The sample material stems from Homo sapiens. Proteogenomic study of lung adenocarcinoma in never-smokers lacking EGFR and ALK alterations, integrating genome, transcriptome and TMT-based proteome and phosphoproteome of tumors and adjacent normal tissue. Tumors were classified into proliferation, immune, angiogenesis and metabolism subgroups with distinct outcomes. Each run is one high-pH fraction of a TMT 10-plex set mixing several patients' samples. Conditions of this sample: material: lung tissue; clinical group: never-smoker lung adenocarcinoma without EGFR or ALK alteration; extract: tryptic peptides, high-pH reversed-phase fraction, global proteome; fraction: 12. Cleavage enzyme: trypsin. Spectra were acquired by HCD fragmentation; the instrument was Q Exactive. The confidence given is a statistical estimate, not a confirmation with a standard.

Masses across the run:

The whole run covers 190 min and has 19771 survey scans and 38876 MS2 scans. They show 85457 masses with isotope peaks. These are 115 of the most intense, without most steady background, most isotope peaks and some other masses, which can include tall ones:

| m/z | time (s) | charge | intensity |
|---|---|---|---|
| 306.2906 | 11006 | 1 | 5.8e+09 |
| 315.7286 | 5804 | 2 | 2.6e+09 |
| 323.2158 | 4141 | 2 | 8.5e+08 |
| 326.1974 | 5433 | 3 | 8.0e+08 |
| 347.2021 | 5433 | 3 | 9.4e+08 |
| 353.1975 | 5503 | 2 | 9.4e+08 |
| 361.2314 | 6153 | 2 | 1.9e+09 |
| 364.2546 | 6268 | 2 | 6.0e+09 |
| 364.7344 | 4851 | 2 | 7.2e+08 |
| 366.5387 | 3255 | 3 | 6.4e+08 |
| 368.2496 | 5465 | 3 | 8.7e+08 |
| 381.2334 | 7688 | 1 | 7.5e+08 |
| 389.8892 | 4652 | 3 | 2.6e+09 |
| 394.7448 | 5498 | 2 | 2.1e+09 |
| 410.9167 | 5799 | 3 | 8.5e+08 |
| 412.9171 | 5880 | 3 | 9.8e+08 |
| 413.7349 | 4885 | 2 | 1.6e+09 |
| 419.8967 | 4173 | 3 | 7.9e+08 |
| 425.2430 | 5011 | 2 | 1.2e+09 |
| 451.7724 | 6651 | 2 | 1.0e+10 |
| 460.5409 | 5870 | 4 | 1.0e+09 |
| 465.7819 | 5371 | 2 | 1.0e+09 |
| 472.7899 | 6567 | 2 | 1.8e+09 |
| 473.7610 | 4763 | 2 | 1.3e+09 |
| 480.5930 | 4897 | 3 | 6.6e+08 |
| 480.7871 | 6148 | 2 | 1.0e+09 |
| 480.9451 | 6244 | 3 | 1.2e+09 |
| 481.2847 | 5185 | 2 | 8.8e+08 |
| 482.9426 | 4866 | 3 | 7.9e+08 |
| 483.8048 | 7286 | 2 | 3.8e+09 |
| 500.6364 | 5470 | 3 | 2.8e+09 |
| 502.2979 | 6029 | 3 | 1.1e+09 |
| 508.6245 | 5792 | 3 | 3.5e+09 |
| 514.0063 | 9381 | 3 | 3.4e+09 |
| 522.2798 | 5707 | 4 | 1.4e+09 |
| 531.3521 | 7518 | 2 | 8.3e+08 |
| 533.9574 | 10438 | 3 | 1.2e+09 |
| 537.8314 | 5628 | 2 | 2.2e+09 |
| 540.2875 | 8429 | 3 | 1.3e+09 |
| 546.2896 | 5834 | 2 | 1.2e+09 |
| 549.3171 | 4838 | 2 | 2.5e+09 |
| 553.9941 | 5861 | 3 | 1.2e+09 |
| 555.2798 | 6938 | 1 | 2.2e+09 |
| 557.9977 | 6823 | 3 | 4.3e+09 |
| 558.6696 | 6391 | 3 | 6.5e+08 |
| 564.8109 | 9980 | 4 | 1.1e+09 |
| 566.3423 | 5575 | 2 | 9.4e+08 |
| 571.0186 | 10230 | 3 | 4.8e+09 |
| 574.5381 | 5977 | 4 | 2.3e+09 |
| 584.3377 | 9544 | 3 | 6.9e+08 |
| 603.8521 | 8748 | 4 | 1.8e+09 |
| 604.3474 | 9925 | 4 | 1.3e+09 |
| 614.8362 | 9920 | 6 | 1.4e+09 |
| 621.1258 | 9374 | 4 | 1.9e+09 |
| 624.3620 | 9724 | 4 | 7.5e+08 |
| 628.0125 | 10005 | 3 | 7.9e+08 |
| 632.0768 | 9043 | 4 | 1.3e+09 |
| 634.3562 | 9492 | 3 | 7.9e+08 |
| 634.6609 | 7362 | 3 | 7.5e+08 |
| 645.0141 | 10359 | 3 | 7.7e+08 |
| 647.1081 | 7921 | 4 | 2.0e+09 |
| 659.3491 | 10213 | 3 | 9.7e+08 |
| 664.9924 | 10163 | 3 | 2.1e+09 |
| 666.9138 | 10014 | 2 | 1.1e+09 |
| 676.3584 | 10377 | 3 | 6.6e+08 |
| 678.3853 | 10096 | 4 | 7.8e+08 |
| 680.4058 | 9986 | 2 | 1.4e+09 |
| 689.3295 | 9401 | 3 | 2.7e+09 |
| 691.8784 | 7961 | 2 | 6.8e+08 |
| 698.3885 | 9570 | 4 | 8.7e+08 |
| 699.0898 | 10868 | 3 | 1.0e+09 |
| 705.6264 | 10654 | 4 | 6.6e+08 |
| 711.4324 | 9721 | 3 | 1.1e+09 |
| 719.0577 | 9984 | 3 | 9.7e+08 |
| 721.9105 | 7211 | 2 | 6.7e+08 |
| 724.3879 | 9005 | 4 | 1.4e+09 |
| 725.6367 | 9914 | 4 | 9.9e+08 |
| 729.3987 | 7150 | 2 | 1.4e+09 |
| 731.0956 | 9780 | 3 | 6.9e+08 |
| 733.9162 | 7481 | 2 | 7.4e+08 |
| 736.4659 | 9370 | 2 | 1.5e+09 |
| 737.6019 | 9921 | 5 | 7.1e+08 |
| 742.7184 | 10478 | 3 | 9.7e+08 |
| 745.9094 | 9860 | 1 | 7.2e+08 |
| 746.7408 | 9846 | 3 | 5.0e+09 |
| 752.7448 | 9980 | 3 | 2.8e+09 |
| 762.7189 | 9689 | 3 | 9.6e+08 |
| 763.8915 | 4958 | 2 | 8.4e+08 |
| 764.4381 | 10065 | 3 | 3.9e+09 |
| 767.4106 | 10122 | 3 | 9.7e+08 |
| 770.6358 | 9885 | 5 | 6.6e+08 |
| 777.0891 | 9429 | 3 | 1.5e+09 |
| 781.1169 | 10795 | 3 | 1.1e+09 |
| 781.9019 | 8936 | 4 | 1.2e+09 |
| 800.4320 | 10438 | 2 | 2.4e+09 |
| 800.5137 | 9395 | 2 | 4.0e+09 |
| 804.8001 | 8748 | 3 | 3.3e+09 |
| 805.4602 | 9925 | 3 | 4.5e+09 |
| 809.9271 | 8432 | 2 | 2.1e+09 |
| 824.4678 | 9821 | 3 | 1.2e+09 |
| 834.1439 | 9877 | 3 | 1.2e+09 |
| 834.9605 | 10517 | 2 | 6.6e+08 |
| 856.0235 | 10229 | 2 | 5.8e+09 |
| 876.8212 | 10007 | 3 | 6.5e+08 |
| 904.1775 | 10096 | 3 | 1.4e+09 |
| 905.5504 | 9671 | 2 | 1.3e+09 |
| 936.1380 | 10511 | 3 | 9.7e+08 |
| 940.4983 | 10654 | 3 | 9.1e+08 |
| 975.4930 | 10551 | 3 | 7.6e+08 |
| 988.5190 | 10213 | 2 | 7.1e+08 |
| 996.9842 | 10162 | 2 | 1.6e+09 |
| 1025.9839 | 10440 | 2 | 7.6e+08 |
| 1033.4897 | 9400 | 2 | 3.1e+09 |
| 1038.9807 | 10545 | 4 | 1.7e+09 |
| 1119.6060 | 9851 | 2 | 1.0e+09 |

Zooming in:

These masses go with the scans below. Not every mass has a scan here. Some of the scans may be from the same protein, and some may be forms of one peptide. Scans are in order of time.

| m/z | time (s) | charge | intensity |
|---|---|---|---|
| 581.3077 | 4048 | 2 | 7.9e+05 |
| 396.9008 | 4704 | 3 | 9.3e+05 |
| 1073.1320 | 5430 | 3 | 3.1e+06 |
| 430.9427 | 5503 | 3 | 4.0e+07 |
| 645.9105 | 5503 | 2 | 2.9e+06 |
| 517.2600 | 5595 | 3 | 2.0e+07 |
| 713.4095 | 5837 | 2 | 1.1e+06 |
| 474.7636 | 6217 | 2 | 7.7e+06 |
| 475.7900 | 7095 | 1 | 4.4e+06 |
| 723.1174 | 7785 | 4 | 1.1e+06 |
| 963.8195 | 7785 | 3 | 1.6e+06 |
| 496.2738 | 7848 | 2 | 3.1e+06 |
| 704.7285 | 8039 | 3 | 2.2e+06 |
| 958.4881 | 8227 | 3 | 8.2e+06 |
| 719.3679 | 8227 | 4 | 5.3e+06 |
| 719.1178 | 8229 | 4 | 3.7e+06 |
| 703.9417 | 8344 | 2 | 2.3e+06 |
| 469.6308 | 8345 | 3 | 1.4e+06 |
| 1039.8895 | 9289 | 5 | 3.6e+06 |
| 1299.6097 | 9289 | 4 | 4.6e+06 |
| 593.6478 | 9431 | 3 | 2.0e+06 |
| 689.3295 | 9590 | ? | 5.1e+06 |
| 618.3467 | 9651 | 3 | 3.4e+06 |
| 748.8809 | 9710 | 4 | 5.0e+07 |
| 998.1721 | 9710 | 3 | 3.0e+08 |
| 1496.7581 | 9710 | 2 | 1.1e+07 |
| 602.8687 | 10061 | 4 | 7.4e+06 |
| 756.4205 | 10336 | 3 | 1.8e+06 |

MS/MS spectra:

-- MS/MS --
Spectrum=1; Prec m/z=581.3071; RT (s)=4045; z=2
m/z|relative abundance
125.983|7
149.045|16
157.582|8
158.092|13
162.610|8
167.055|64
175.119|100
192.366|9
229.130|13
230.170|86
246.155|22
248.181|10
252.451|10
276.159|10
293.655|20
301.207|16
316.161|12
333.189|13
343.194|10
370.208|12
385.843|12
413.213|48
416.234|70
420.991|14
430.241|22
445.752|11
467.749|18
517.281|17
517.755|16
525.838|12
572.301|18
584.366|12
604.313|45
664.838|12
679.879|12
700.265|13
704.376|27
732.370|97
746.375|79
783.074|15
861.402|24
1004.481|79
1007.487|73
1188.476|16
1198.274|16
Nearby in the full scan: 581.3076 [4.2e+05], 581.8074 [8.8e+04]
Ranking:
1. [TMT6plex]-ADTSQPSAR [near certain, 99%]
From: Histone-lysine N-methyltransferase EHMT2 (EHMT2, Q96KQ7)
Labelled peaks:
ion	m/z
y_1	175.12
y_2	246.16
y_3	333.19
y_4	430.24
y_7	746.38
y_8	861.40
b_1	301.21
b_2	416.23
b_3	517.28
b_4	604.31
b_5	732.37
y_1-NH3	158.09
y_2-NH3	229.13
y_3-NH3	316.16
y_4-NH3	413.21
a_5	704.38
p-H2O^2+	572.30
whole tag	230.17

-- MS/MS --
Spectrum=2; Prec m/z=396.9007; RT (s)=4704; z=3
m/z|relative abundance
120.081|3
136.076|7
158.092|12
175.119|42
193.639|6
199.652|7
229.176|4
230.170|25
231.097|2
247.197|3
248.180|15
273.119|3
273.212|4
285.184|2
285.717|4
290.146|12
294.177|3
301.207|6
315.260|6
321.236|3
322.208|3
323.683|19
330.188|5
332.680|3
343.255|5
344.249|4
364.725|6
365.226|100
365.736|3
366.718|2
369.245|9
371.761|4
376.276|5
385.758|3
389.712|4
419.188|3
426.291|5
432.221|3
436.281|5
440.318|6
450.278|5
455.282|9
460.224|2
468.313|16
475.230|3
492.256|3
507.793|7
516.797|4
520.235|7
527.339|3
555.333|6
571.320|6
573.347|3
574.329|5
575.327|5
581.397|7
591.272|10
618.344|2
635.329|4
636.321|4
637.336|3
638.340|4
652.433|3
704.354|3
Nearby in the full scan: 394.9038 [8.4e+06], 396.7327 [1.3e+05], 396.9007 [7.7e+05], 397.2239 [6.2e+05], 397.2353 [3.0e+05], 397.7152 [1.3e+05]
Ranking:
1. [TMT6plex]-RVLATEDR [near certain, 99%]
From: Ras-related protein Rab-9A (RAB9A, P51151)
Labelled peaks:
ion	m/z
y_1	175.12
y_2	290.15
y_3	419.19
y_4	520.24
y_5	591.27
y_6	704.35
b_1^2+	193.64
b_5^2+	385.76
b_6^2+	450.28
b_7^2+	507.79
y_1-NH3	158.09
y_2-NH3	273.12
b_2-NH3	468.31
b_3-NH3	581.40
b_4-NH3	652.43
whole tag	230.17

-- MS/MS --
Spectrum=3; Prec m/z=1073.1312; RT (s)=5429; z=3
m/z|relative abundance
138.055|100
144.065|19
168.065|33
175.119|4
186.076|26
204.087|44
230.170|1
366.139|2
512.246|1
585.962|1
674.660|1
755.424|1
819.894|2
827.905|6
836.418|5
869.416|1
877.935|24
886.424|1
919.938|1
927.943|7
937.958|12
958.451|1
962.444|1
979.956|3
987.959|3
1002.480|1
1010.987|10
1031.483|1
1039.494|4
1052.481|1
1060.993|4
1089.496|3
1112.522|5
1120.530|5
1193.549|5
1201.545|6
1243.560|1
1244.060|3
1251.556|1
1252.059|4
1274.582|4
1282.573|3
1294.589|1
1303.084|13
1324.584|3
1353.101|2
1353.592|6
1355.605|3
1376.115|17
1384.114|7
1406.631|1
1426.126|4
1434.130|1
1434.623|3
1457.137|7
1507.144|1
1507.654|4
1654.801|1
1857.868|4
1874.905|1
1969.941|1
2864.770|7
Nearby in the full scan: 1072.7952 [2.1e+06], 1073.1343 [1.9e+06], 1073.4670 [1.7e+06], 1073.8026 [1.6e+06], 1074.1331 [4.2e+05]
Ranking: unassigned

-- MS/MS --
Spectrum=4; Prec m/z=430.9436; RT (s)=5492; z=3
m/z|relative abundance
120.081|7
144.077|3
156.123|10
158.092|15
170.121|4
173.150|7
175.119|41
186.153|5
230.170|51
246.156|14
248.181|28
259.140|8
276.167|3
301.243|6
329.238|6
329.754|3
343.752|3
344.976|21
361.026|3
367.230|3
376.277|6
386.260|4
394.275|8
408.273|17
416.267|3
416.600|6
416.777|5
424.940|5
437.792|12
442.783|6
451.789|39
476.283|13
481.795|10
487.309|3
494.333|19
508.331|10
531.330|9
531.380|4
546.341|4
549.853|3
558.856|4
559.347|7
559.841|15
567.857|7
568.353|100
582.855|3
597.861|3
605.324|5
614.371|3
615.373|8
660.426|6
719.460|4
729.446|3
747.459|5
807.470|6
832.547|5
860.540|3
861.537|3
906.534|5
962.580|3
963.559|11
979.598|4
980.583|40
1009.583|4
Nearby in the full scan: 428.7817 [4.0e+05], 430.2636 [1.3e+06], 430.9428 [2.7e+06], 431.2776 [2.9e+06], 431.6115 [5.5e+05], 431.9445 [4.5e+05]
Ranking:
1. [TMT6plex]-VK[TMT6plex]ESITR [near certain, 99%]
From: Filamin-A (FLNA, P21333) (or a close relative)
Labelled peaks:
ion	m/z
y_1	175.12
y_2	276.17
y_4	476.28
y_5	605.32
y_6	962.58
y_6^2+	481.80
b_1	329.24
b_2^2+	343.75
b_3^2+	408.27
b_4^2+	451.79
b_5^2+	508.33
b_6^2+	558.86
y_1-NH3	158.09
y_2-NH3	259.14
b_4-H2O^2+	442.78
b_6-H2O^2+	549.85
a_1	301.24
p-H2O^3+	424.94
whole tag	230.17

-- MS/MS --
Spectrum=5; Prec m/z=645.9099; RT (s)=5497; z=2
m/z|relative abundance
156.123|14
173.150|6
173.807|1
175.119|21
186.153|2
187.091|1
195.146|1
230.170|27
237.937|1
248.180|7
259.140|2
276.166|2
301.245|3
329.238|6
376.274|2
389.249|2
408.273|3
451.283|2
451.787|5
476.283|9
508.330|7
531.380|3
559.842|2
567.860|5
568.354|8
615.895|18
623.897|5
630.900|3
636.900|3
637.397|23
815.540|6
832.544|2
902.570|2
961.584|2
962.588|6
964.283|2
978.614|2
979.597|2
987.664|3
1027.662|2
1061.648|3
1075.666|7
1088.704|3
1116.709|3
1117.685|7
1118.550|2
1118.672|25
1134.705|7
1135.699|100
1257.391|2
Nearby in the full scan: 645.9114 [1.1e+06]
Same neutral mass as scan 4, at another charge and at about the same time. The peaks in common include that scan's b_1, b_4^2+, b_5^2+, y_1, y_2, y_4 and y_6.
Ranking:
1. [TMT6plex]-VK[TMT6plex]ESITR [very likely, 95%]
From: Filamin-A (FLNA, P21333) (or a close relative)
Labelled peaks:
ion	m/z
y_1	175.12
y_2	276.17
y_3	389.25
y_4	476.28
y_6	962.59
b_1	329.24
b_3	815.54
b_4	902.57
b_4^2+	451.79
b_5^2+	508.33
b_6	1116.71
y_2-NH3	259.14
a_1	301.25
a_6	1088.70
p-H2O^2+	636.90
p-NH3^2+	637.40
whole tag	230.17

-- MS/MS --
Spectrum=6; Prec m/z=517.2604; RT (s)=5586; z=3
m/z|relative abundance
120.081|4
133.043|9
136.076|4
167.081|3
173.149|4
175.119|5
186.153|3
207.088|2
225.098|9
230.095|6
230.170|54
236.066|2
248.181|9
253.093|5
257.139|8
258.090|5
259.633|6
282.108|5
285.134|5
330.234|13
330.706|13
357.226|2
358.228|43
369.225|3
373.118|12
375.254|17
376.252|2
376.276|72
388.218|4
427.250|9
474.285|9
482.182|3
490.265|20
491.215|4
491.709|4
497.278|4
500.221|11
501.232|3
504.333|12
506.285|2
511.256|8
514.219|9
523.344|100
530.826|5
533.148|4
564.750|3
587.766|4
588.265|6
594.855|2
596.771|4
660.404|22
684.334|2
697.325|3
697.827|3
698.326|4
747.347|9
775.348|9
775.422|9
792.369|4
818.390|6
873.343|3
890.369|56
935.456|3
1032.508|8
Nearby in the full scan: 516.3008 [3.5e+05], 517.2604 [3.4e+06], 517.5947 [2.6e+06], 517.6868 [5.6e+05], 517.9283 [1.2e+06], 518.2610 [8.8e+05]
Ranking:
1. [TMT6plex]-QC[Carbamidomethyl]PC[Carbamidomethyl]DHFK[TMT6plex] [near certain, 99%]
From: C-X-C motif chemokine 17 (CXCL17, Q6UXB2)
Labelled peaks:
ion	m/z
y_1	376.28
y_2	523.34
y_3	660.40
y_3^2+	330.71
y_4	775.42
y_4^2+	388.22
y_5	935.46
y_6	1032.51
y_7^2+	596.77
b_1	358.23
b_4	775.35
b_5	890.37
b_6^2+	514.22
y_7-H2O^2+	587.77
y_7-NH3^2+	588.27
b_2-NH3	501.23
b_5-NH3	873.34
a_1	330.23
a_2	490.27
a_4	747.35
p-H2O^3+	511.26
internal DH-CO	225.10
internal C[Carbamidomethyl]P-CO	230.10
internal DH	253.09
internal HF-CO	257.14
internal C[Carbamidomethyl]P	258.09
internal HF	285.13
internal PC[Carbamidomethyl]D	373.12
internal C[Carbamidomethyl]PC[Carbamidomethyl]D	533.15
immonium F	120.08
immonium C(cam)	133.04
whole tag	230.17

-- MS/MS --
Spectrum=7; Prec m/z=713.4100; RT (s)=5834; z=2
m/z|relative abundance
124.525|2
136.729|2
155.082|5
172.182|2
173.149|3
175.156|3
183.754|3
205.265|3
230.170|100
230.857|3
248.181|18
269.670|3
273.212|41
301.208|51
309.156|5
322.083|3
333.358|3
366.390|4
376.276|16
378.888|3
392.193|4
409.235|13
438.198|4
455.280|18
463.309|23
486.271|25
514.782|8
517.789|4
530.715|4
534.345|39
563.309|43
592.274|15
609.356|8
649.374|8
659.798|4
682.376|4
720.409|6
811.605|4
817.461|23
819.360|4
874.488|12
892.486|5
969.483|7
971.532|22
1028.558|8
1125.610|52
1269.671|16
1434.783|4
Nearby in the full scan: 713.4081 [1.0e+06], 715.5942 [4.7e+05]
Ranking:
1. [TMT6plex]-APGPGPADASK[TMT6plex] [near certain, 99%]
From: Filamin-A (FLNA, P21333)
Labelled peaks:
ion	m/z
y_1	376.28
y_2	463.31
y_3	534.35
y_4	649.37
y_5	720.41
y_6	817.46
y_6^2+	409.24
y_7	874.49
y_8	971.53
y_8^2+	486.27
y_9	1028.56
y_9^2+	514.78
y_10	1125.61
y_10^2+	563.31
b_1	301.21
b_3	455.28
b_5	609.36
a_1	273.21
internal PG	155.08
internal PGPG	309.16
internal PGPAD	438.20
whole tag	230.17

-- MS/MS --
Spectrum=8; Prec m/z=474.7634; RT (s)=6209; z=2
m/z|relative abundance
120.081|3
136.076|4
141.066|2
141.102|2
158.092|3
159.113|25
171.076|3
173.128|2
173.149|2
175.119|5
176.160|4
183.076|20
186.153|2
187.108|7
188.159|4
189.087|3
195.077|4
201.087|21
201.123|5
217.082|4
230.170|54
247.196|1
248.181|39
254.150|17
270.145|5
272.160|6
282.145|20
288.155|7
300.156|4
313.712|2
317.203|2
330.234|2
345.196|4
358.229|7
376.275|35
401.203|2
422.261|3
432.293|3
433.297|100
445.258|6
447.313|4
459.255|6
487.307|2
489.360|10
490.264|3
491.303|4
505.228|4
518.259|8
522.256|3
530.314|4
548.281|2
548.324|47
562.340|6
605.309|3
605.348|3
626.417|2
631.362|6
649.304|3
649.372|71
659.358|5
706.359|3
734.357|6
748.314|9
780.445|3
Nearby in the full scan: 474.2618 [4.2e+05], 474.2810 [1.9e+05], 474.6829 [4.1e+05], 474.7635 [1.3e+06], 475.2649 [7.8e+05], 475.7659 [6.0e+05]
Ranking:
1. [Acetyl]-ASVTDGK[TMT6plex] [near certain, 99%]
From: Ras-related protein Rab-3B (RAB3B, P20337)
Labelled peaks:
ion	m/z
y_1	376.28
y_2	433.30
y_3	548.32
y_4	649.37
b_2	201.09
b_3	300.16
b_4	401.20
y_3-H2O	530.31
y_4-H2O	631.36
b_2-H2O	183.08
b_3-H2O	282.15
a_3	272.16
internal SV-CO	159.11
internal VT-CO	173.13
internal SV	187.11
internal TD-CO	189.09
internal VT	201.12
internal TD	217.08
internal SVT-H2O	270.15
internal SVT	288.16
whole tag	230.17

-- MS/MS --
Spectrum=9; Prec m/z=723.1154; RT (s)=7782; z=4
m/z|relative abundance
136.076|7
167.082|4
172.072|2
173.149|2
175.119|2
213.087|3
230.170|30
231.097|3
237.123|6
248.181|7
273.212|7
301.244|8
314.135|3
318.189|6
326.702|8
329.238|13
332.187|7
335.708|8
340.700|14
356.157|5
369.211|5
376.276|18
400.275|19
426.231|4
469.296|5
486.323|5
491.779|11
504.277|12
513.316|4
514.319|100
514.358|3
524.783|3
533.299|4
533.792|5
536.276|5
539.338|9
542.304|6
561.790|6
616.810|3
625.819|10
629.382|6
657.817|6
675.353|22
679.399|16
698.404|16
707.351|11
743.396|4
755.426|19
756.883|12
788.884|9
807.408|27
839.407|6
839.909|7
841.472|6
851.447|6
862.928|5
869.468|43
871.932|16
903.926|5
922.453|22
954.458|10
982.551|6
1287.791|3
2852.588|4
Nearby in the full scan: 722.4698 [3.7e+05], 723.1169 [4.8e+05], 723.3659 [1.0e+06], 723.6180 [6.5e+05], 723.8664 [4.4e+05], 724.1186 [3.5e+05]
Ranking:
1. [TMT6plex]-VANPSGNLTETYVQDRGDGM[Oxidation]YK[TMT6plex] [near certain, 99%]
From: Filamin-A (FLNA, P21333)
Labelled peaks:
ion	m/z
y_1	376.28
y_2	539.34
y_4	743.40
y_7^2+	536.28
y_9^2+	657.82
y_10^2+	707.35
y_11^2+	788.88
y_12^2+	839.41
y_13^2+	903.93
y_14^2+	954.46
b_1	329.24
b_2	400.28
b_3	514.32
b_5	698.40
b_6	755.43
b_7	869.47
b_8	982.55
y_4-CH4SO	679.40
y_6-CH4SO	851.45
y_7-CH4SO^2+	504.28
y_9-CH4SO^2+	625.82
y_10-CH4SO^2+	675.35
y_11-CH4SO^2+	756.88
y_12-CH4SO^2+	807.41
y_13-CH4SO^2+	871.93
y_14-CH4SO^2+	922.45
a_1	301.24
a_3	486.32
a_7	841.47
internal GN	172.07
internal TE-H2O	213.09
internal TE	231.10
internal NPSG	356.16
immonium Y	136.08
whole tag	230.17
y_12^2+ 13C	839.91

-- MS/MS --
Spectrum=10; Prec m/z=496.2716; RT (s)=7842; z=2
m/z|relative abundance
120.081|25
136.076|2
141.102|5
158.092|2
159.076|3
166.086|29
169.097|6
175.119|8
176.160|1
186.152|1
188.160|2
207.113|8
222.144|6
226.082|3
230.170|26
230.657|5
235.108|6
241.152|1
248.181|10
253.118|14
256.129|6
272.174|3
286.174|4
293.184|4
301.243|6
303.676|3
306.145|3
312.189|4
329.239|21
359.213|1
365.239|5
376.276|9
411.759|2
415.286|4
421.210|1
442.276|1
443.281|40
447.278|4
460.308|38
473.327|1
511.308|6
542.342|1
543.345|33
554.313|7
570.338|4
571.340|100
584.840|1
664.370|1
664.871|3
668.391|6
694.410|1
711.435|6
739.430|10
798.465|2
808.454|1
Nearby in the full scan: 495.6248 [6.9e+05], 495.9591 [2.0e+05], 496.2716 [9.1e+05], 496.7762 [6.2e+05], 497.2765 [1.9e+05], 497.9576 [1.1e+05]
Ranking:
1. [TMT6plex]-VNQPASF [near certain, 99%]
From: Filamin-A (FLNA, P21333) (or a close relative)
Labelled peaks:
ion	m/z
y_1	166.09
y_2	253.12
y_4	421.21
b_1	329.24
b_2	443.28
b_3	571.34
b_4	668.39
b_5	739.43
y_2-H2O	235.11
y_3-H2O	306.15
b_3-NH3	554.31
b_6-H2O	808.45
a_1	301.24
a_2	415.29
a_3	543.35
a_5	711.44
internal PA-CO	141.10
internal AS	159.08
internal PA	169.10
internal PAS	256.13
immonium F	120.08
whole tag	230.17

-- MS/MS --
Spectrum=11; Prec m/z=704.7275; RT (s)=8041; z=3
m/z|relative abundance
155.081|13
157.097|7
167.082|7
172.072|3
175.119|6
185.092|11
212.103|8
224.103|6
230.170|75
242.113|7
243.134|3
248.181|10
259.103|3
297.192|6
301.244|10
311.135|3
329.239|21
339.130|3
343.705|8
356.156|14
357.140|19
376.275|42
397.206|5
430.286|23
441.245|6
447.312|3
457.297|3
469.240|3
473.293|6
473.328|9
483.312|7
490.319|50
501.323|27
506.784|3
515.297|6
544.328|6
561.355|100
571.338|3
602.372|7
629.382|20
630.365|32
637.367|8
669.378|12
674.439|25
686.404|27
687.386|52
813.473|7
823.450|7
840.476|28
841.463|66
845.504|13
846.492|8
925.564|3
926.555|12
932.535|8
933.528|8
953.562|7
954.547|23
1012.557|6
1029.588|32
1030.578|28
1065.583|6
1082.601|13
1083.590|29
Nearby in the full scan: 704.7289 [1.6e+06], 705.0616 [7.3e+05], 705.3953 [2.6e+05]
Ranking:
1. [TMT6plex]-VTAQ[Deamidated]GPGLEPSGNIANK[TMT6plex] [likely, 75%]
2. something unlisted [long shot, 25%]
From: Filamin-A (FLNA, P21333), if the peptide is right
Labelled peaks:
ion	m/z
y_1	376.28
y_2	490.32
y_3	561.36
y_4	674.44
y_6	845.50
y_7	932.54
y_8	1029.59
y_8^2+	515.30
b_1	329.24
b_2	430.29
b_3	501.32
b_4	630.37
b_5	687.39
b_7	841.46
b_8	954.55
b_9	1083.59
y_2-NH3	473.29
y_3-NH3	544.33
y_8-NH3	1012.56
y_8-NH3^2+	506.78
b_3-H2O	483.31
b_5-H2O	669.38
b_7-H2O	823.45
b_9-H2O	1065.58
a_1	301.24
a_3	473.33
a_4	602.37
a_8	926.56
internal GP	155.08
internal PS-CO	157.10
internal PS-H2O	167.08
internal GN	172.07
internal PS	185.09
internal GPG	212.10
internal PSG-H2O	224.10
internal PSG	242.11
internal LE	243.13
internal SGN	259.10
internal PSGN	356.16
internal PGLE	397.21
internal PSGNI	469.24
whole tag	230.17

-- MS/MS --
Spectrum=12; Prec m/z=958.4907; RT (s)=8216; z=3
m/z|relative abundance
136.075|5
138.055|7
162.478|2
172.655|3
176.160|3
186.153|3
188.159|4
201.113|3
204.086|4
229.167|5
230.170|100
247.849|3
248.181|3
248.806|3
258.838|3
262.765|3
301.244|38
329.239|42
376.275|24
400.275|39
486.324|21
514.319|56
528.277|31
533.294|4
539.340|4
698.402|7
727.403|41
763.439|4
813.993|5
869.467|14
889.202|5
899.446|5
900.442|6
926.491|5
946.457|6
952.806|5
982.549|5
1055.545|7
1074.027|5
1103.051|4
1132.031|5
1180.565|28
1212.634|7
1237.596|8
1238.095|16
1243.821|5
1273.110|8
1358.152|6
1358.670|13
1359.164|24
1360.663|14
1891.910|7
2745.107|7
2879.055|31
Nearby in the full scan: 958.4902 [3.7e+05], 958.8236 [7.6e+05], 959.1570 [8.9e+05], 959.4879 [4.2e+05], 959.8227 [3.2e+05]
Against scan 9, this peptide measures about 15.98 Da lighter. Recurring here: that scan's b_1, b_2, b_3, b_5, b_7, b_8, y_1 and y_2. Moved by the same mass, divided by the ion's charge: scan 9's y_4 to 727.40, y_7^2+ to 528.28, y_14^2+ to 946.46.
Ranking:
1. [TMT6plex]-VANPSGNLTETYVQDRGDGMYK[TMT6plex] [near certain, 99%]
From: Filamin-A (FLNA, P21333)
Labelled peaks:
ion	m/z
y_1	376.28
y_2	539.34
y_4	727.40
y_6	899.45
y_7	1055.55
y_7^2+	528.28
y_14	1891.91
y_14^2+	946.46
y_18^2+	1132.03
y_19^2+	1180.57
y_20^2+	1237.60
y_21^2+	1273.11
b_1	329.24
b_2	400.28
b_3	514.32
b_5	698.40
b_7	869.47
b_8	982.55
b_10	1212.63
b_18^2+	1074.03
a_1	301.24
a_3	486.32
p-NH3^3+	952.81
immonium Y	136.08
whole tag	230.17
y_20^2+ 13C	1238.10

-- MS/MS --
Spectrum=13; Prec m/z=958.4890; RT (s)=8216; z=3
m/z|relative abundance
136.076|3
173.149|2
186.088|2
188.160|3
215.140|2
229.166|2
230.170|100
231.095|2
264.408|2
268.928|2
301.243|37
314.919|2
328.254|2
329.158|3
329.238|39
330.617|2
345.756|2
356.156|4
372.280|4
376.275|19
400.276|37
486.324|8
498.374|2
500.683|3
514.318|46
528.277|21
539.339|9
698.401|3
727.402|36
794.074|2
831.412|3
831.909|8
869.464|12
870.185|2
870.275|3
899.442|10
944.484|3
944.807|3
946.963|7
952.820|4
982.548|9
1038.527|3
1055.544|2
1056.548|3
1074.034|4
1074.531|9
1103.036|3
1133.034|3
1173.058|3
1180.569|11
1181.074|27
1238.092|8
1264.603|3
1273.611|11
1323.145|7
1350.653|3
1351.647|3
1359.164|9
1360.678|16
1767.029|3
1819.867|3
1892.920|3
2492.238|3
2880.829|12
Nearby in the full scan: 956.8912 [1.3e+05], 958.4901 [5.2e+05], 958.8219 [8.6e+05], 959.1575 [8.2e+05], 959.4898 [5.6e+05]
The same precursor as scan 12 and at about the same time. Recurring here: scan 12's b_18^2+, y_1, y_2, y_4, y_6, y_7, y_7^2+ and y_19^2+.
Ranking:
1. [TMT6plex]-VANPSGNLTETYVQDRGDGMYK[TMT6plex] [near certain, 99%]
From: Filamin-A (FLNA, P21333)
Labelled peaks:
ion	m/z
y_1	376.28
y_2	539.34
y_4	727.40
y_6	899.44
y_7	1055.54
y_7^2+	528.28
y_12^2+	831.41
y_19^2+	1180.57
b_1	329.24
b_2	400.28
b_3	514.32
b_5	698.40
b_7	869.46
b_8	982.55
b_18^2+	1074.03
y_7-NH3	1038.53
y_21-NH3^2+	1264.60
a_1	301.24
a_2	372.28
a_3	486.32
p-NH3^3+	952.82
internal AN	186.09
internal LT	215.14
internal TE	231.10
internal DRG	329.16
internal NPSG	356.16
immonium Y	136.08
whole tag	230.17
y_7 13C	1056.55
b_18^2+ 13C	1074.53
y_19^2+ 13C	1181.07

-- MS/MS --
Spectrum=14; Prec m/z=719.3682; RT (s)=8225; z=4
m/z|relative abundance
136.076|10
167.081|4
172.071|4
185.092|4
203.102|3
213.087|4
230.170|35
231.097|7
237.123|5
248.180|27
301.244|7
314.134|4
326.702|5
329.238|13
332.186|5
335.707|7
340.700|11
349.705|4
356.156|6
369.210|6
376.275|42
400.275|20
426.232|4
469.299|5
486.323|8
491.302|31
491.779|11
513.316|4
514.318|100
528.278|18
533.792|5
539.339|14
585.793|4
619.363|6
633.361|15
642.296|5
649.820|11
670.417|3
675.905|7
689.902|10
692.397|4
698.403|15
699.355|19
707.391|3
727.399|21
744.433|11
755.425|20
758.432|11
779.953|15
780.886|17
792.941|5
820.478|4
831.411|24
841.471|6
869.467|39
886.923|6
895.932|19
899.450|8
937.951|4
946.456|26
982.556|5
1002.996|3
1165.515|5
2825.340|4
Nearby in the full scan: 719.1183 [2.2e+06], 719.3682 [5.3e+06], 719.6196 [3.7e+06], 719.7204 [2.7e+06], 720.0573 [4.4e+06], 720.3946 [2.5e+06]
Ranking:
1. [TMT6plex]-VANPSGNLTETYVQDRGDGMYK[TMT6plex] via the M+1 peak [near certain, 99%]
From: Filamin-A (FLNA, P21333)
Labelled peaks:
ion	m/z
y_1	376.28
y_2	539.34
y_4	727.40
y_6	899.45
y_7^2+	528.28
y_8^2+	585.79
y_9^2+	649.82
y_10^2+	699.36
y_11^2+	780.89
y_12^2+	831.41
y_13^2+	895.93
y_14^2+	946.46
y_15^2+	1003.00
b_1	329.24
b_2	400.28
b_3	514.32
b_5	698.40
b_6	755.43
b_7	869.47
b_8	982.56
y_13-H2O^2+	886.92
y_14-NH3^2+	937.95
a_1	301.24
a_3	486.32
a_7	841.47
internal PS-H2O	167.08
internal GN	172.07
internal PS	185.09
internal TE-CO	203.10
internal TE-H2O	213.09
internal TE	231.10
internal NPSG	356.16
immonium Y	136.08
whole tag	230.17

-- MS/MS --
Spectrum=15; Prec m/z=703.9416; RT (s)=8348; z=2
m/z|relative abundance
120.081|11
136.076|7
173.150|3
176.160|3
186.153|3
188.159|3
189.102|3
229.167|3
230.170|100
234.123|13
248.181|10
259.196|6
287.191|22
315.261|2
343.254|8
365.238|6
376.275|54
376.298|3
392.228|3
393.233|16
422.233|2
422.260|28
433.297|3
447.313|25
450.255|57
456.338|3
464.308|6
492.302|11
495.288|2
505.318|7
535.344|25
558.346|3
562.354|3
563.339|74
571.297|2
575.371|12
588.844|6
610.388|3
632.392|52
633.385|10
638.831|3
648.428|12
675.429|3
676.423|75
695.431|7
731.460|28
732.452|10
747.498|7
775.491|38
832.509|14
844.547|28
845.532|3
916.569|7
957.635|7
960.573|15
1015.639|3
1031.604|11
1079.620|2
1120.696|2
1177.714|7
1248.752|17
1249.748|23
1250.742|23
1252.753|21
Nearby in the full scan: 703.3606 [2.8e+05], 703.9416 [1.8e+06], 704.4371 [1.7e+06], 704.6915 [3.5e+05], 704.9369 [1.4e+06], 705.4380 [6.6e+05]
Ranking:
1. [TMT6plex]-GYILVGQAK[TMT6plex] [near certain, 99%]
From: C4b-binding protein alpha chain (C4BPA, P04003)
Labelled peaks:
ion	m/z
y_1	376.28
y_2	447.31
y_3	575.37
y_4	632.39
y_5	731.46
y_6	844.55
y_7	957.64
y_8	1120.70
b_1	287.19
b_2	450.26
b_3	563.34
b_4	676.42
b_5	775.49
b_6	832.51
b_7	960.57
b_8	1031.60
y_3-NH3	558.35
a_1	259.20
a_2	422.26
a_3	535.34
a_4	648.43
a_5	747.50
p-NH3^2+	695.43
immonium Y	136.08
whole tag	230.17

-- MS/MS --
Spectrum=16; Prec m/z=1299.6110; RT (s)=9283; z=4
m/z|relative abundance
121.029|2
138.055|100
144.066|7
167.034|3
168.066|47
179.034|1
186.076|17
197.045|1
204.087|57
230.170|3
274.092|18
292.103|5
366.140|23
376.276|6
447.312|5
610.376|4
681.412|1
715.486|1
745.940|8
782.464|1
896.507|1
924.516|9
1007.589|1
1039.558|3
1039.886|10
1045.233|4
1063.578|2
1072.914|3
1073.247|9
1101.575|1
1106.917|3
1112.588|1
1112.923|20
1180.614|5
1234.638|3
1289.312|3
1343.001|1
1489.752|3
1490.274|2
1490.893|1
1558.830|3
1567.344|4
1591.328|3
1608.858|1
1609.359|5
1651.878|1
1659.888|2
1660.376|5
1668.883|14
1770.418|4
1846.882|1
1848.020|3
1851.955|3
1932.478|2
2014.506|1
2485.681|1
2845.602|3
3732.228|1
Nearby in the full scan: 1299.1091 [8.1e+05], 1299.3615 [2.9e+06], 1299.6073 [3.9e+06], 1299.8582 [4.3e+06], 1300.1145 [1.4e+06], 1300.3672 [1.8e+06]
Ranking:
1. [TMT6plex]-QK[TMT6plex]YELRVDLEDFENNTAYAK[TMT6plex] with an N-glycan of about 2061 Da, composition not settled, taking the precursor as the M+1 isotope peak [very likely, 90%]
From: Microfibril-associated glycoprotein 4 (MFAP4, P55083)
Labelled peaks:
ion	m/z
y_1	376.28
y_2	447.31
y_3	610.38
y_4	681.41
y_5	782.46
y_6	896.51
b_2	715.49
b_4	1007.59
b_8^2+	745.94
b_11	1848.02
b_11^2+	924.52
HexNAc fragment	138.06
HexNAc fragment	144.07
HexNAc-2H2O	168.07
HexNAc-H2O	186.08
HexNAc	204.09
HexHexNAc	366.14
Y0^3+	1045.23
Y1^3+	1112.92
Y2^3+	1180.61
Y3^3+	1234.64
Y0^2+	1567.34
Y1^2+	1668.88
Y2^2+	1770.42
Y4^2+	1932.48
whole tag	230.17

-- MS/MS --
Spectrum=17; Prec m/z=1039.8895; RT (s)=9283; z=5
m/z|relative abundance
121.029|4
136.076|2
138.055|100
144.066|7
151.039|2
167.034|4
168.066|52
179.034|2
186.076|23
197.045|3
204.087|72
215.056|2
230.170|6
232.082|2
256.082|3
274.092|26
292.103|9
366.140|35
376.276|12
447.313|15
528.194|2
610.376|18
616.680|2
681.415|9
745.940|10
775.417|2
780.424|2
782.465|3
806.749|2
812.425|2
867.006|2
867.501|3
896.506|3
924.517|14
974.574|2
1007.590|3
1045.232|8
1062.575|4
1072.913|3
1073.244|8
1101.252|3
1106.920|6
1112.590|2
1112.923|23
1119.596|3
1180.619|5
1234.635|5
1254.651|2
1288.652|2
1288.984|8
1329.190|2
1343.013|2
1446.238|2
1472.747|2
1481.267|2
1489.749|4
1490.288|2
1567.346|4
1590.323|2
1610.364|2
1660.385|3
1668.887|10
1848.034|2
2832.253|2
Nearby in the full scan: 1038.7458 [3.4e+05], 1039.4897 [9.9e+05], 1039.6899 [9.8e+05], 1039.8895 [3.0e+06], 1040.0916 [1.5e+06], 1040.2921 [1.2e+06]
Ranking:
1. [TMT6plex]-QK[TMT6plex]YELRVDLEDFENNTAYAK[TMT6plex], glycosylated (about 2061 Da of glycan, composition uncertain), taking the precursor as the M+1 isotope peak [very likely, 90%]
From: Microfibril-associated glycoprotein 4 (MFAP4, P55083)
Labelled peaks:
ion	m/z
y_1	376.28
y_2	447.31
y_3	610.38
y_4	681.42
y_5	782.47
y_6	896.51
b_4	1007.59
b_8^2+	745.94
b_10^2+	867.01
b_11	1848.03
b_11^2+	924.52
b_11^3+	616.68
b_13^2+	1062.58
b_14^2+	1119.60
HexNAc fragment	138.06
HexNAc fragment	144.07
HexNAc-2H2O	168.07
HexNAc-H2O	186.08
HexNAc	204.09
HexHexNAc	366.14
Hex2HexNAc	528.19
Y0^3+	1045.23
Y1^3+	1112.92
Y2^3+	1180.62
Y3^3+	1234.64
Y4^3+	1288.65
Y0^2+	1567.35
Y1^2+	1668.89
immonium Y	136.08
whole tag	230.17
b_10^2+ 13C	867.50
Y4^3+ 13C	1288.98

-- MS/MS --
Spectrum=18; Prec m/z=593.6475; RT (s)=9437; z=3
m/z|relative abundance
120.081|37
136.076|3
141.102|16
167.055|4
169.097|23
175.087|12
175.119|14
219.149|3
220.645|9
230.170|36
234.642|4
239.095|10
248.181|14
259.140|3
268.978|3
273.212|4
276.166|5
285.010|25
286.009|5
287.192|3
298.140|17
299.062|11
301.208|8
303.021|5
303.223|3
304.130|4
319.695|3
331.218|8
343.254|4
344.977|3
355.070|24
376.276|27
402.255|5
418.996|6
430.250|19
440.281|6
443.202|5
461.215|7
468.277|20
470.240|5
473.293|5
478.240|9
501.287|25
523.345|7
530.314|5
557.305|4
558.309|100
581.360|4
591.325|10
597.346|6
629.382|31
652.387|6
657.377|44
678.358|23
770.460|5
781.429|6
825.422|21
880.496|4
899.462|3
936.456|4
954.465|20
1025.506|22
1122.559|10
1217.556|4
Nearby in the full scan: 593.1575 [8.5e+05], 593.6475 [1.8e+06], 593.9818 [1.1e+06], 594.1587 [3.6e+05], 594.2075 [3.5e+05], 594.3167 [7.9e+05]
Ranking:
1. [TMT6plex]-AEAGVPAEFSIW[Oxidation]TR [very likely, 90%]
From: Filamin-A (FLNA, P21333)
Labelled peaks:
ion	m/z
y_1	175.12
y_2	276.17
y_3	478.24
y_4	591.33
y_5	678.36
y_6	825.42
y_7	954.47
y_8	1025.51
y_9	1122.56
b_1	301.21
b_2	430.25
b_3	501.29
b_4	558.31
b_5	657.38
y_2-NH3	259.14
y_3-NH3	461.22
y_7-H2O	936.46
a_1	273.21
a_2	402.26
a_3	473.29
a_4	530.31
a_5	629.38
internal PA-CO	141.10
internal PA	169.10
internal PAE	298.14
internal W[Oxidation]T	304.13
immonium F	120.08
whole tag	230.17

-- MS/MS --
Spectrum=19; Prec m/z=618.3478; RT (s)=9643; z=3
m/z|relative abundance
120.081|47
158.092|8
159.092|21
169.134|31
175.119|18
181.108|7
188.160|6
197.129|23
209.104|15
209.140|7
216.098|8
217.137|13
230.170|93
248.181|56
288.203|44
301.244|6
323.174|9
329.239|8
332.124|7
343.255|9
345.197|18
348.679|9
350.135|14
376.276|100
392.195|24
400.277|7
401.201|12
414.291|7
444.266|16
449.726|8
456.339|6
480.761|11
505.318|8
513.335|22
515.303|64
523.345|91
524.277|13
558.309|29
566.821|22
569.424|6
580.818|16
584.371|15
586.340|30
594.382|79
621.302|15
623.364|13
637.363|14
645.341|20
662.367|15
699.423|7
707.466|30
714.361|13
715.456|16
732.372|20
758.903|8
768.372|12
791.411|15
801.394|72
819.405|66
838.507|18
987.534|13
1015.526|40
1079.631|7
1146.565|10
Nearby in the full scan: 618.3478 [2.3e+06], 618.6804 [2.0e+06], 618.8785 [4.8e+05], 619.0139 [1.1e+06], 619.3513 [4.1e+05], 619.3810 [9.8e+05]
Ranking:
1. [TMT6plex]-DVNSSSPVMLAFK[TMT6plex] [near certain, 99%]
From: Translin-associated protein X (TSNAX, Q99598)
Labelled peaks:
ion	m/z
y_1	376.28
y_2	523.35
y_3	594.38
y_4	707.47
y_5	838.51
b_1	345.20
b_2	444.27
b_3	558.31
b_4	645.34
b_5	732.37
b_6	819.41
b_8	1015.53
b_9	1146.57
b_5-H2O	714.36
b_6-H2O	801.39
a_6	791.41
a_8	987.53
internal PV-CO	169.13
internal PV	197.13
immonium F	120.08
whole tag	230.17

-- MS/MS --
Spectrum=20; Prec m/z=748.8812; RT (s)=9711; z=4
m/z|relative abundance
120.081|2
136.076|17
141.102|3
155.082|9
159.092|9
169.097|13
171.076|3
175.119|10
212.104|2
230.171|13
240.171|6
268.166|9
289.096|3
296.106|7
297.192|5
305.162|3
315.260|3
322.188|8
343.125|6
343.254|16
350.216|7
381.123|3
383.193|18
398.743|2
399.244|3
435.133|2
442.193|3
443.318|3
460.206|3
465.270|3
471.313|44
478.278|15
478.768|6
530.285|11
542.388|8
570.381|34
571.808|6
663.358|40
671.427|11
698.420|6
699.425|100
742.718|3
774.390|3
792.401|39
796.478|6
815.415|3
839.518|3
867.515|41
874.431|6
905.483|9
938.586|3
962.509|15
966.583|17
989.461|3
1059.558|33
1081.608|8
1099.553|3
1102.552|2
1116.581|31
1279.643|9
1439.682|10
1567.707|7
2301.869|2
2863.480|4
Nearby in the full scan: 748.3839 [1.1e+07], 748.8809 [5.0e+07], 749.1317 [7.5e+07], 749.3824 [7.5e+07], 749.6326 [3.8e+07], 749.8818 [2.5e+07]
Ranking:
1. [TMT6plex]-LQVEPAVDTSGVQC[Carbamidomethyl]YGPGIEGQGVFR [near certain, 99%]
From: Filamin-A (FLNA, P21333)
Labelled peaks:
ion	m/z
y_1	175.12
y_2	322.19
y_4	478.28
y_6	663.36
y_7	792.40
y_8	905.48
y_9	962.51
y_10	1059.56
y_10^2+	530.29
y_11	1116.58
y_12	1279.64
y_13	1439.68
b_1	343.25
b_2	471.31
b_3	570.38
b_4	699.43
b_5	796.48
b_6	867.52
b_7	966.58
b_8	1081.61
y_2-NH3	305.16
y_7-H2O	774.39
y_11-NH3	1099.55
a_1	315.26
a_2	443.32
a_3	542.39
a_4	671.43
a_6	839.52
a_7	938.59
internal PA-CO	141.10
internal GP	155.08
internal PA	169.10
internal GPG	212.10
internal PAV	268.17
internal QC[Carbamidomethyl]	289.10
internal C[Carbamidomethyl]YG	381.12
internal PAVD	383.19
immonium F	120.08
immonium Y	136.08
whole tag	230.17

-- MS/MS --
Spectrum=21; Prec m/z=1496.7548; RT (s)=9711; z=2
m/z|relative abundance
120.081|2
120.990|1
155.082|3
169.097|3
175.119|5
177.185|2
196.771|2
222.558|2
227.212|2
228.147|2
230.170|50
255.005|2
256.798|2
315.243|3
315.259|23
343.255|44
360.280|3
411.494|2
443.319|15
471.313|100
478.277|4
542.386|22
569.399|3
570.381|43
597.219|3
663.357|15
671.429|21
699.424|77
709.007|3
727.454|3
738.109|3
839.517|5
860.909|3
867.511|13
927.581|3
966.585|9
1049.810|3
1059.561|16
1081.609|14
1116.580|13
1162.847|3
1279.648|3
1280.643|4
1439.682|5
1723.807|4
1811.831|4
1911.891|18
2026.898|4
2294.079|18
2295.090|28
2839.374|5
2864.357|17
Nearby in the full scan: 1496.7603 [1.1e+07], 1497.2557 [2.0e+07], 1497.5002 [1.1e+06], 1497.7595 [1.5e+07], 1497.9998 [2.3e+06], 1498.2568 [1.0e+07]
The same neutral mass as scan 20, at another charge and at about the same time. Shared peaks include scan 20's b_8, y_1, y_4, y_6, y_10, y_11, y_12 and y_13.
Ranking:
1. [TMT6plex]-LQVEPAVDTSGVQC[Carbamidomethyl]YGPGIEGQGVFR [near certain, 99%]
From: Filamin-A (FLNA, P21333)
Labelled peaks:
ion	m/z
y_1	175.12
y_4	478.28
y_6	663.36
y_10	1059.56
y_11	1116.58
y_12	1279.65
y_13	1439.68
y_16	1723.81
y_18	1911.89
y_22	2294.08
b_1	343.26
b_2	471.31
b_3	570.38
b_4	699.42
b_6	867.51
b_7	966.59
b_8	1081.61
a_1	315.26
a_2	443.32
a_3	542.39
a_4	671.43
a_6	839.52
internal GP	155.08
internal PA	169.10
immonium F	120.08
whole tag	230.17
y_12 13C	1280.64
y_22 13C	2295.09

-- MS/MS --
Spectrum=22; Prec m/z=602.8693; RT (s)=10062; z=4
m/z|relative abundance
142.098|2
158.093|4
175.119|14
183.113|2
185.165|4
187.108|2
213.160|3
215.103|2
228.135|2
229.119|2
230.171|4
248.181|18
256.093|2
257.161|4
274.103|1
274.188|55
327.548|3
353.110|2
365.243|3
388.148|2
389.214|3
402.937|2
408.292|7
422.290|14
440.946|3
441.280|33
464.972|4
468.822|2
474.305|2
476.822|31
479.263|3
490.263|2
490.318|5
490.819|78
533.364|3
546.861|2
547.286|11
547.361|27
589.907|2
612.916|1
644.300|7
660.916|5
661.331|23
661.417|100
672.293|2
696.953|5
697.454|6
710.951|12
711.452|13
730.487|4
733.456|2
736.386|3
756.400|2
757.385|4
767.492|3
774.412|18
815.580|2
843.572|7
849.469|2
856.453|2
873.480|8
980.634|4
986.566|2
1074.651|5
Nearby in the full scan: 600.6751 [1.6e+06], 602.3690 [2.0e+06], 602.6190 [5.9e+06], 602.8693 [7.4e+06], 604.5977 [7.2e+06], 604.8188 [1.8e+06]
Ranking: no peptide assigned

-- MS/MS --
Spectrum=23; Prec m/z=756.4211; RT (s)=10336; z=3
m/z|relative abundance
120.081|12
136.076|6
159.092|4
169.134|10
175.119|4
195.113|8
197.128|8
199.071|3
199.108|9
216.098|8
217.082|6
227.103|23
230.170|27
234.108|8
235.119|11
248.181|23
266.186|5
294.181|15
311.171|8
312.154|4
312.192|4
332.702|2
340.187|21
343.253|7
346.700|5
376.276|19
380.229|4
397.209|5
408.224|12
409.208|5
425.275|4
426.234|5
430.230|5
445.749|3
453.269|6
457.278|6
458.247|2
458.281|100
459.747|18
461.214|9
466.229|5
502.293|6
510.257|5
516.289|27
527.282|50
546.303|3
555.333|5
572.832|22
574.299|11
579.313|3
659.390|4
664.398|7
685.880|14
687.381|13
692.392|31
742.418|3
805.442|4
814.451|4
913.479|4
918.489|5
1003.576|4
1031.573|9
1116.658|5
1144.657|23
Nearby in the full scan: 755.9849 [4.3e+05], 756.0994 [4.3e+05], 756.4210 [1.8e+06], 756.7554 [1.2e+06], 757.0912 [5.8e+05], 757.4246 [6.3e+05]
Ranking:
1. [TMT6plex]-LDPHPELLPELGSLPPVNT [near certain, 99%]
From: Histone-lysine N-methyltransferase EHMT2 (EHMT2, Q96KQ7)
Labelled peaks:
ion	m/z
y_2	234.11
y_4	430.23
y_5	527.28
b_1	343.25
b_2	458.28
b_3	555.33
b_4	692.39
b_4^2+	346.70
b_6	918.49
b_6^2+	459.75
b_7	1031.57
b_7^2+	516.29
b_8	1144.66
b_8^2+	572.83
b_10^2+	685.88
b_11^2+	742.42
b_13^2+	814.45
y_2-H2O	216.10
y_2-NH3	217.08
y_5-NH3	510.26
b_13-H2O^2+	805.44
a_4	664.40
a_7	1003.58
a_8	1116.66
internal PV-CO	169.13
internal PP	195.11
internal PV	197.13
internal PE-CO	199.11
internal PE	227.10
internal PH	235.12
internal PPV	294.18
internal PVN	311.17
internal PEL	340.19
internal PELG	397.21
internal PPVN	408.22
internal PELL	453.27
internal PHPE	461.21
internal PHPEL	574.30
internal PHPELL	687.38
whole tag	230.17

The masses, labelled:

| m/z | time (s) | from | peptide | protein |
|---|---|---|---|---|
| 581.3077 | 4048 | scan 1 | [TMT6plex]-ADTSQPSAR | EHMT2 |
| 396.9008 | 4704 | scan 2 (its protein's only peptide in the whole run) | [TMT6plex]-RVLATEDR | RAB9A (rests on one peptide) |
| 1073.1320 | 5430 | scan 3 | unassigned | - |
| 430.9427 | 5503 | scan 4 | [TMT6plex]-VK[TMT6plex]ESITR | FLNA (or a close relative) |
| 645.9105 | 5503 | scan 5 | [TMT6plex]-VK[TMT6plex]ESITR | FLNA (or a close relative) |
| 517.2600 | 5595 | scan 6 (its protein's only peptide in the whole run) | [TMT6plex]-QC[Carbamidomethyl]PC[Carbamidomethyl]DHFK[TMT6plex] | CXCL17 (rests on one peptide) |
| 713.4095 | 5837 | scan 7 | [TMT6plex]-APGPGPADASK[TMT6plex] | FLNA |
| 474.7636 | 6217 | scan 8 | [Acetyl]-ASVTDGK[TMT6plex] | RAB3B |
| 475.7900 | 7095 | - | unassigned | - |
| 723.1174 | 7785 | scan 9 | [TMT6plex]-VANPSGNLTETYVQDRGDGM[Oxidation]YK[TMT6plex] | FLNA |
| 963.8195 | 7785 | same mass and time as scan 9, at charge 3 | [TMT6plex]-VANPSGNLTETYVQDRGDGM[Oxidation]YK[TMT6plex] | FLNA |
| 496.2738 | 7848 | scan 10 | [TMT6plex]-VNQPASF | FLNA (or a close relative) |
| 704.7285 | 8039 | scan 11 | [TMT6plex]-VTAQ[Deamidated]GPGLEPSGNIANK[TMT6plex] (uncertain) | FLNA, if the peptide is right |
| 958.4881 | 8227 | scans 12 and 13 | [TMT6plex]-VANPSGNLTETYVQDRGDGMYK[TMT6plex] | FLNA |
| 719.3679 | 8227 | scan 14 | [TMT6plex]-VANPSGNLTETYVQDRGDGMYK[TMT6plex] via the M+1 peak | FLNA |
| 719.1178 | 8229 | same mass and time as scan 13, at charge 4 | [TMT6plex]-VANPSGNLTETYVQDRGDGMYK[TMT6plex] | FLNA |
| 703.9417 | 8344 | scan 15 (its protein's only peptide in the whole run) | [TMT6plex]-GYILVGQAK[TMT6plex] | C4BPA (rests on one peptide) |
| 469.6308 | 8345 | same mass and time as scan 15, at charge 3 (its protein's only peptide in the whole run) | [TMT6plex]-GYILVGQAK[TMT6plex] | C4BPA (rests on one peptide) |
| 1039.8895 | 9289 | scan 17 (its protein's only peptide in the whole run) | [TMT6plex]-QK[TMT6plex]YELRVDLEDFENNTAYAK[TMT6plex] carrying about 2061 Da of N-glycan of unsettled composition, taking the precursor as the M+1 isotope peak | MFAP4 (rests on one peptide) |
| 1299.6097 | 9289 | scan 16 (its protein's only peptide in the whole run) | [TMT6plex]-QK[TMT6plex]YELRVDLEDFENNTAYAK[TMT6plex], glycosylated (about 2061 Da of glycan, composition uncertain), taking the precursor as the M+1 isotope peak | MFAP4 (rests on one peptide) |
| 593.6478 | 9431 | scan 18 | [TMT6plex]-AEAGVPAEFSIW[Oxidation]TR | FLNA |
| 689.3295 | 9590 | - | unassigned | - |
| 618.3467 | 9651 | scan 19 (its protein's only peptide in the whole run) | [TMT6plex]-DVNSSSPVMLAFK[TMT6plex] | TSNAX (rests on one peptide) |
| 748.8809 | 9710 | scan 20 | [TMT6plex]-LQVEPAVDTSGVQC[Carbamidomethyl]YGPGIEGQGVFR | FLNA |
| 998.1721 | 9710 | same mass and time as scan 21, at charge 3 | [TMT6plex]-LQVEPAVDTSGVQC[Carbamidomethyl]YGPGIEGQGVFR | FLNA |
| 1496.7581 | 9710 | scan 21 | [TMT6plex]-LQVEPAVDTSGVQC[Carbamidomethyl]YGPGIEGQGVFR | FLNA |
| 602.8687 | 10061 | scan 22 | unassigned | - |
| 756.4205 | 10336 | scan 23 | [TMT6plex]-LDPHPELLPELGSLPPVNT | EHMT2 |

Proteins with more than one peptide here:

- Scans 1 and 23: 2 peptides of Histone-lysine N-methyltransferase EHMT2 (EHMT2, Q96KQ7). These scans cover residues 576-584 and 1192-1210 of its 1210 residues.
- Scans 4, 5, 7, 9, 10, 12, 13, 14, 18, 20 and 21: 6 peptides of Filamin-A (FLNA, P21333). These scans cover residues 1247-1272, 1297-1318, 2140-2146, 2251-2264, 2347-2353 and 2549-2559 of its 2647 residues. 2 of the peptides could also come from a close relative. Scan 11 may belong here too.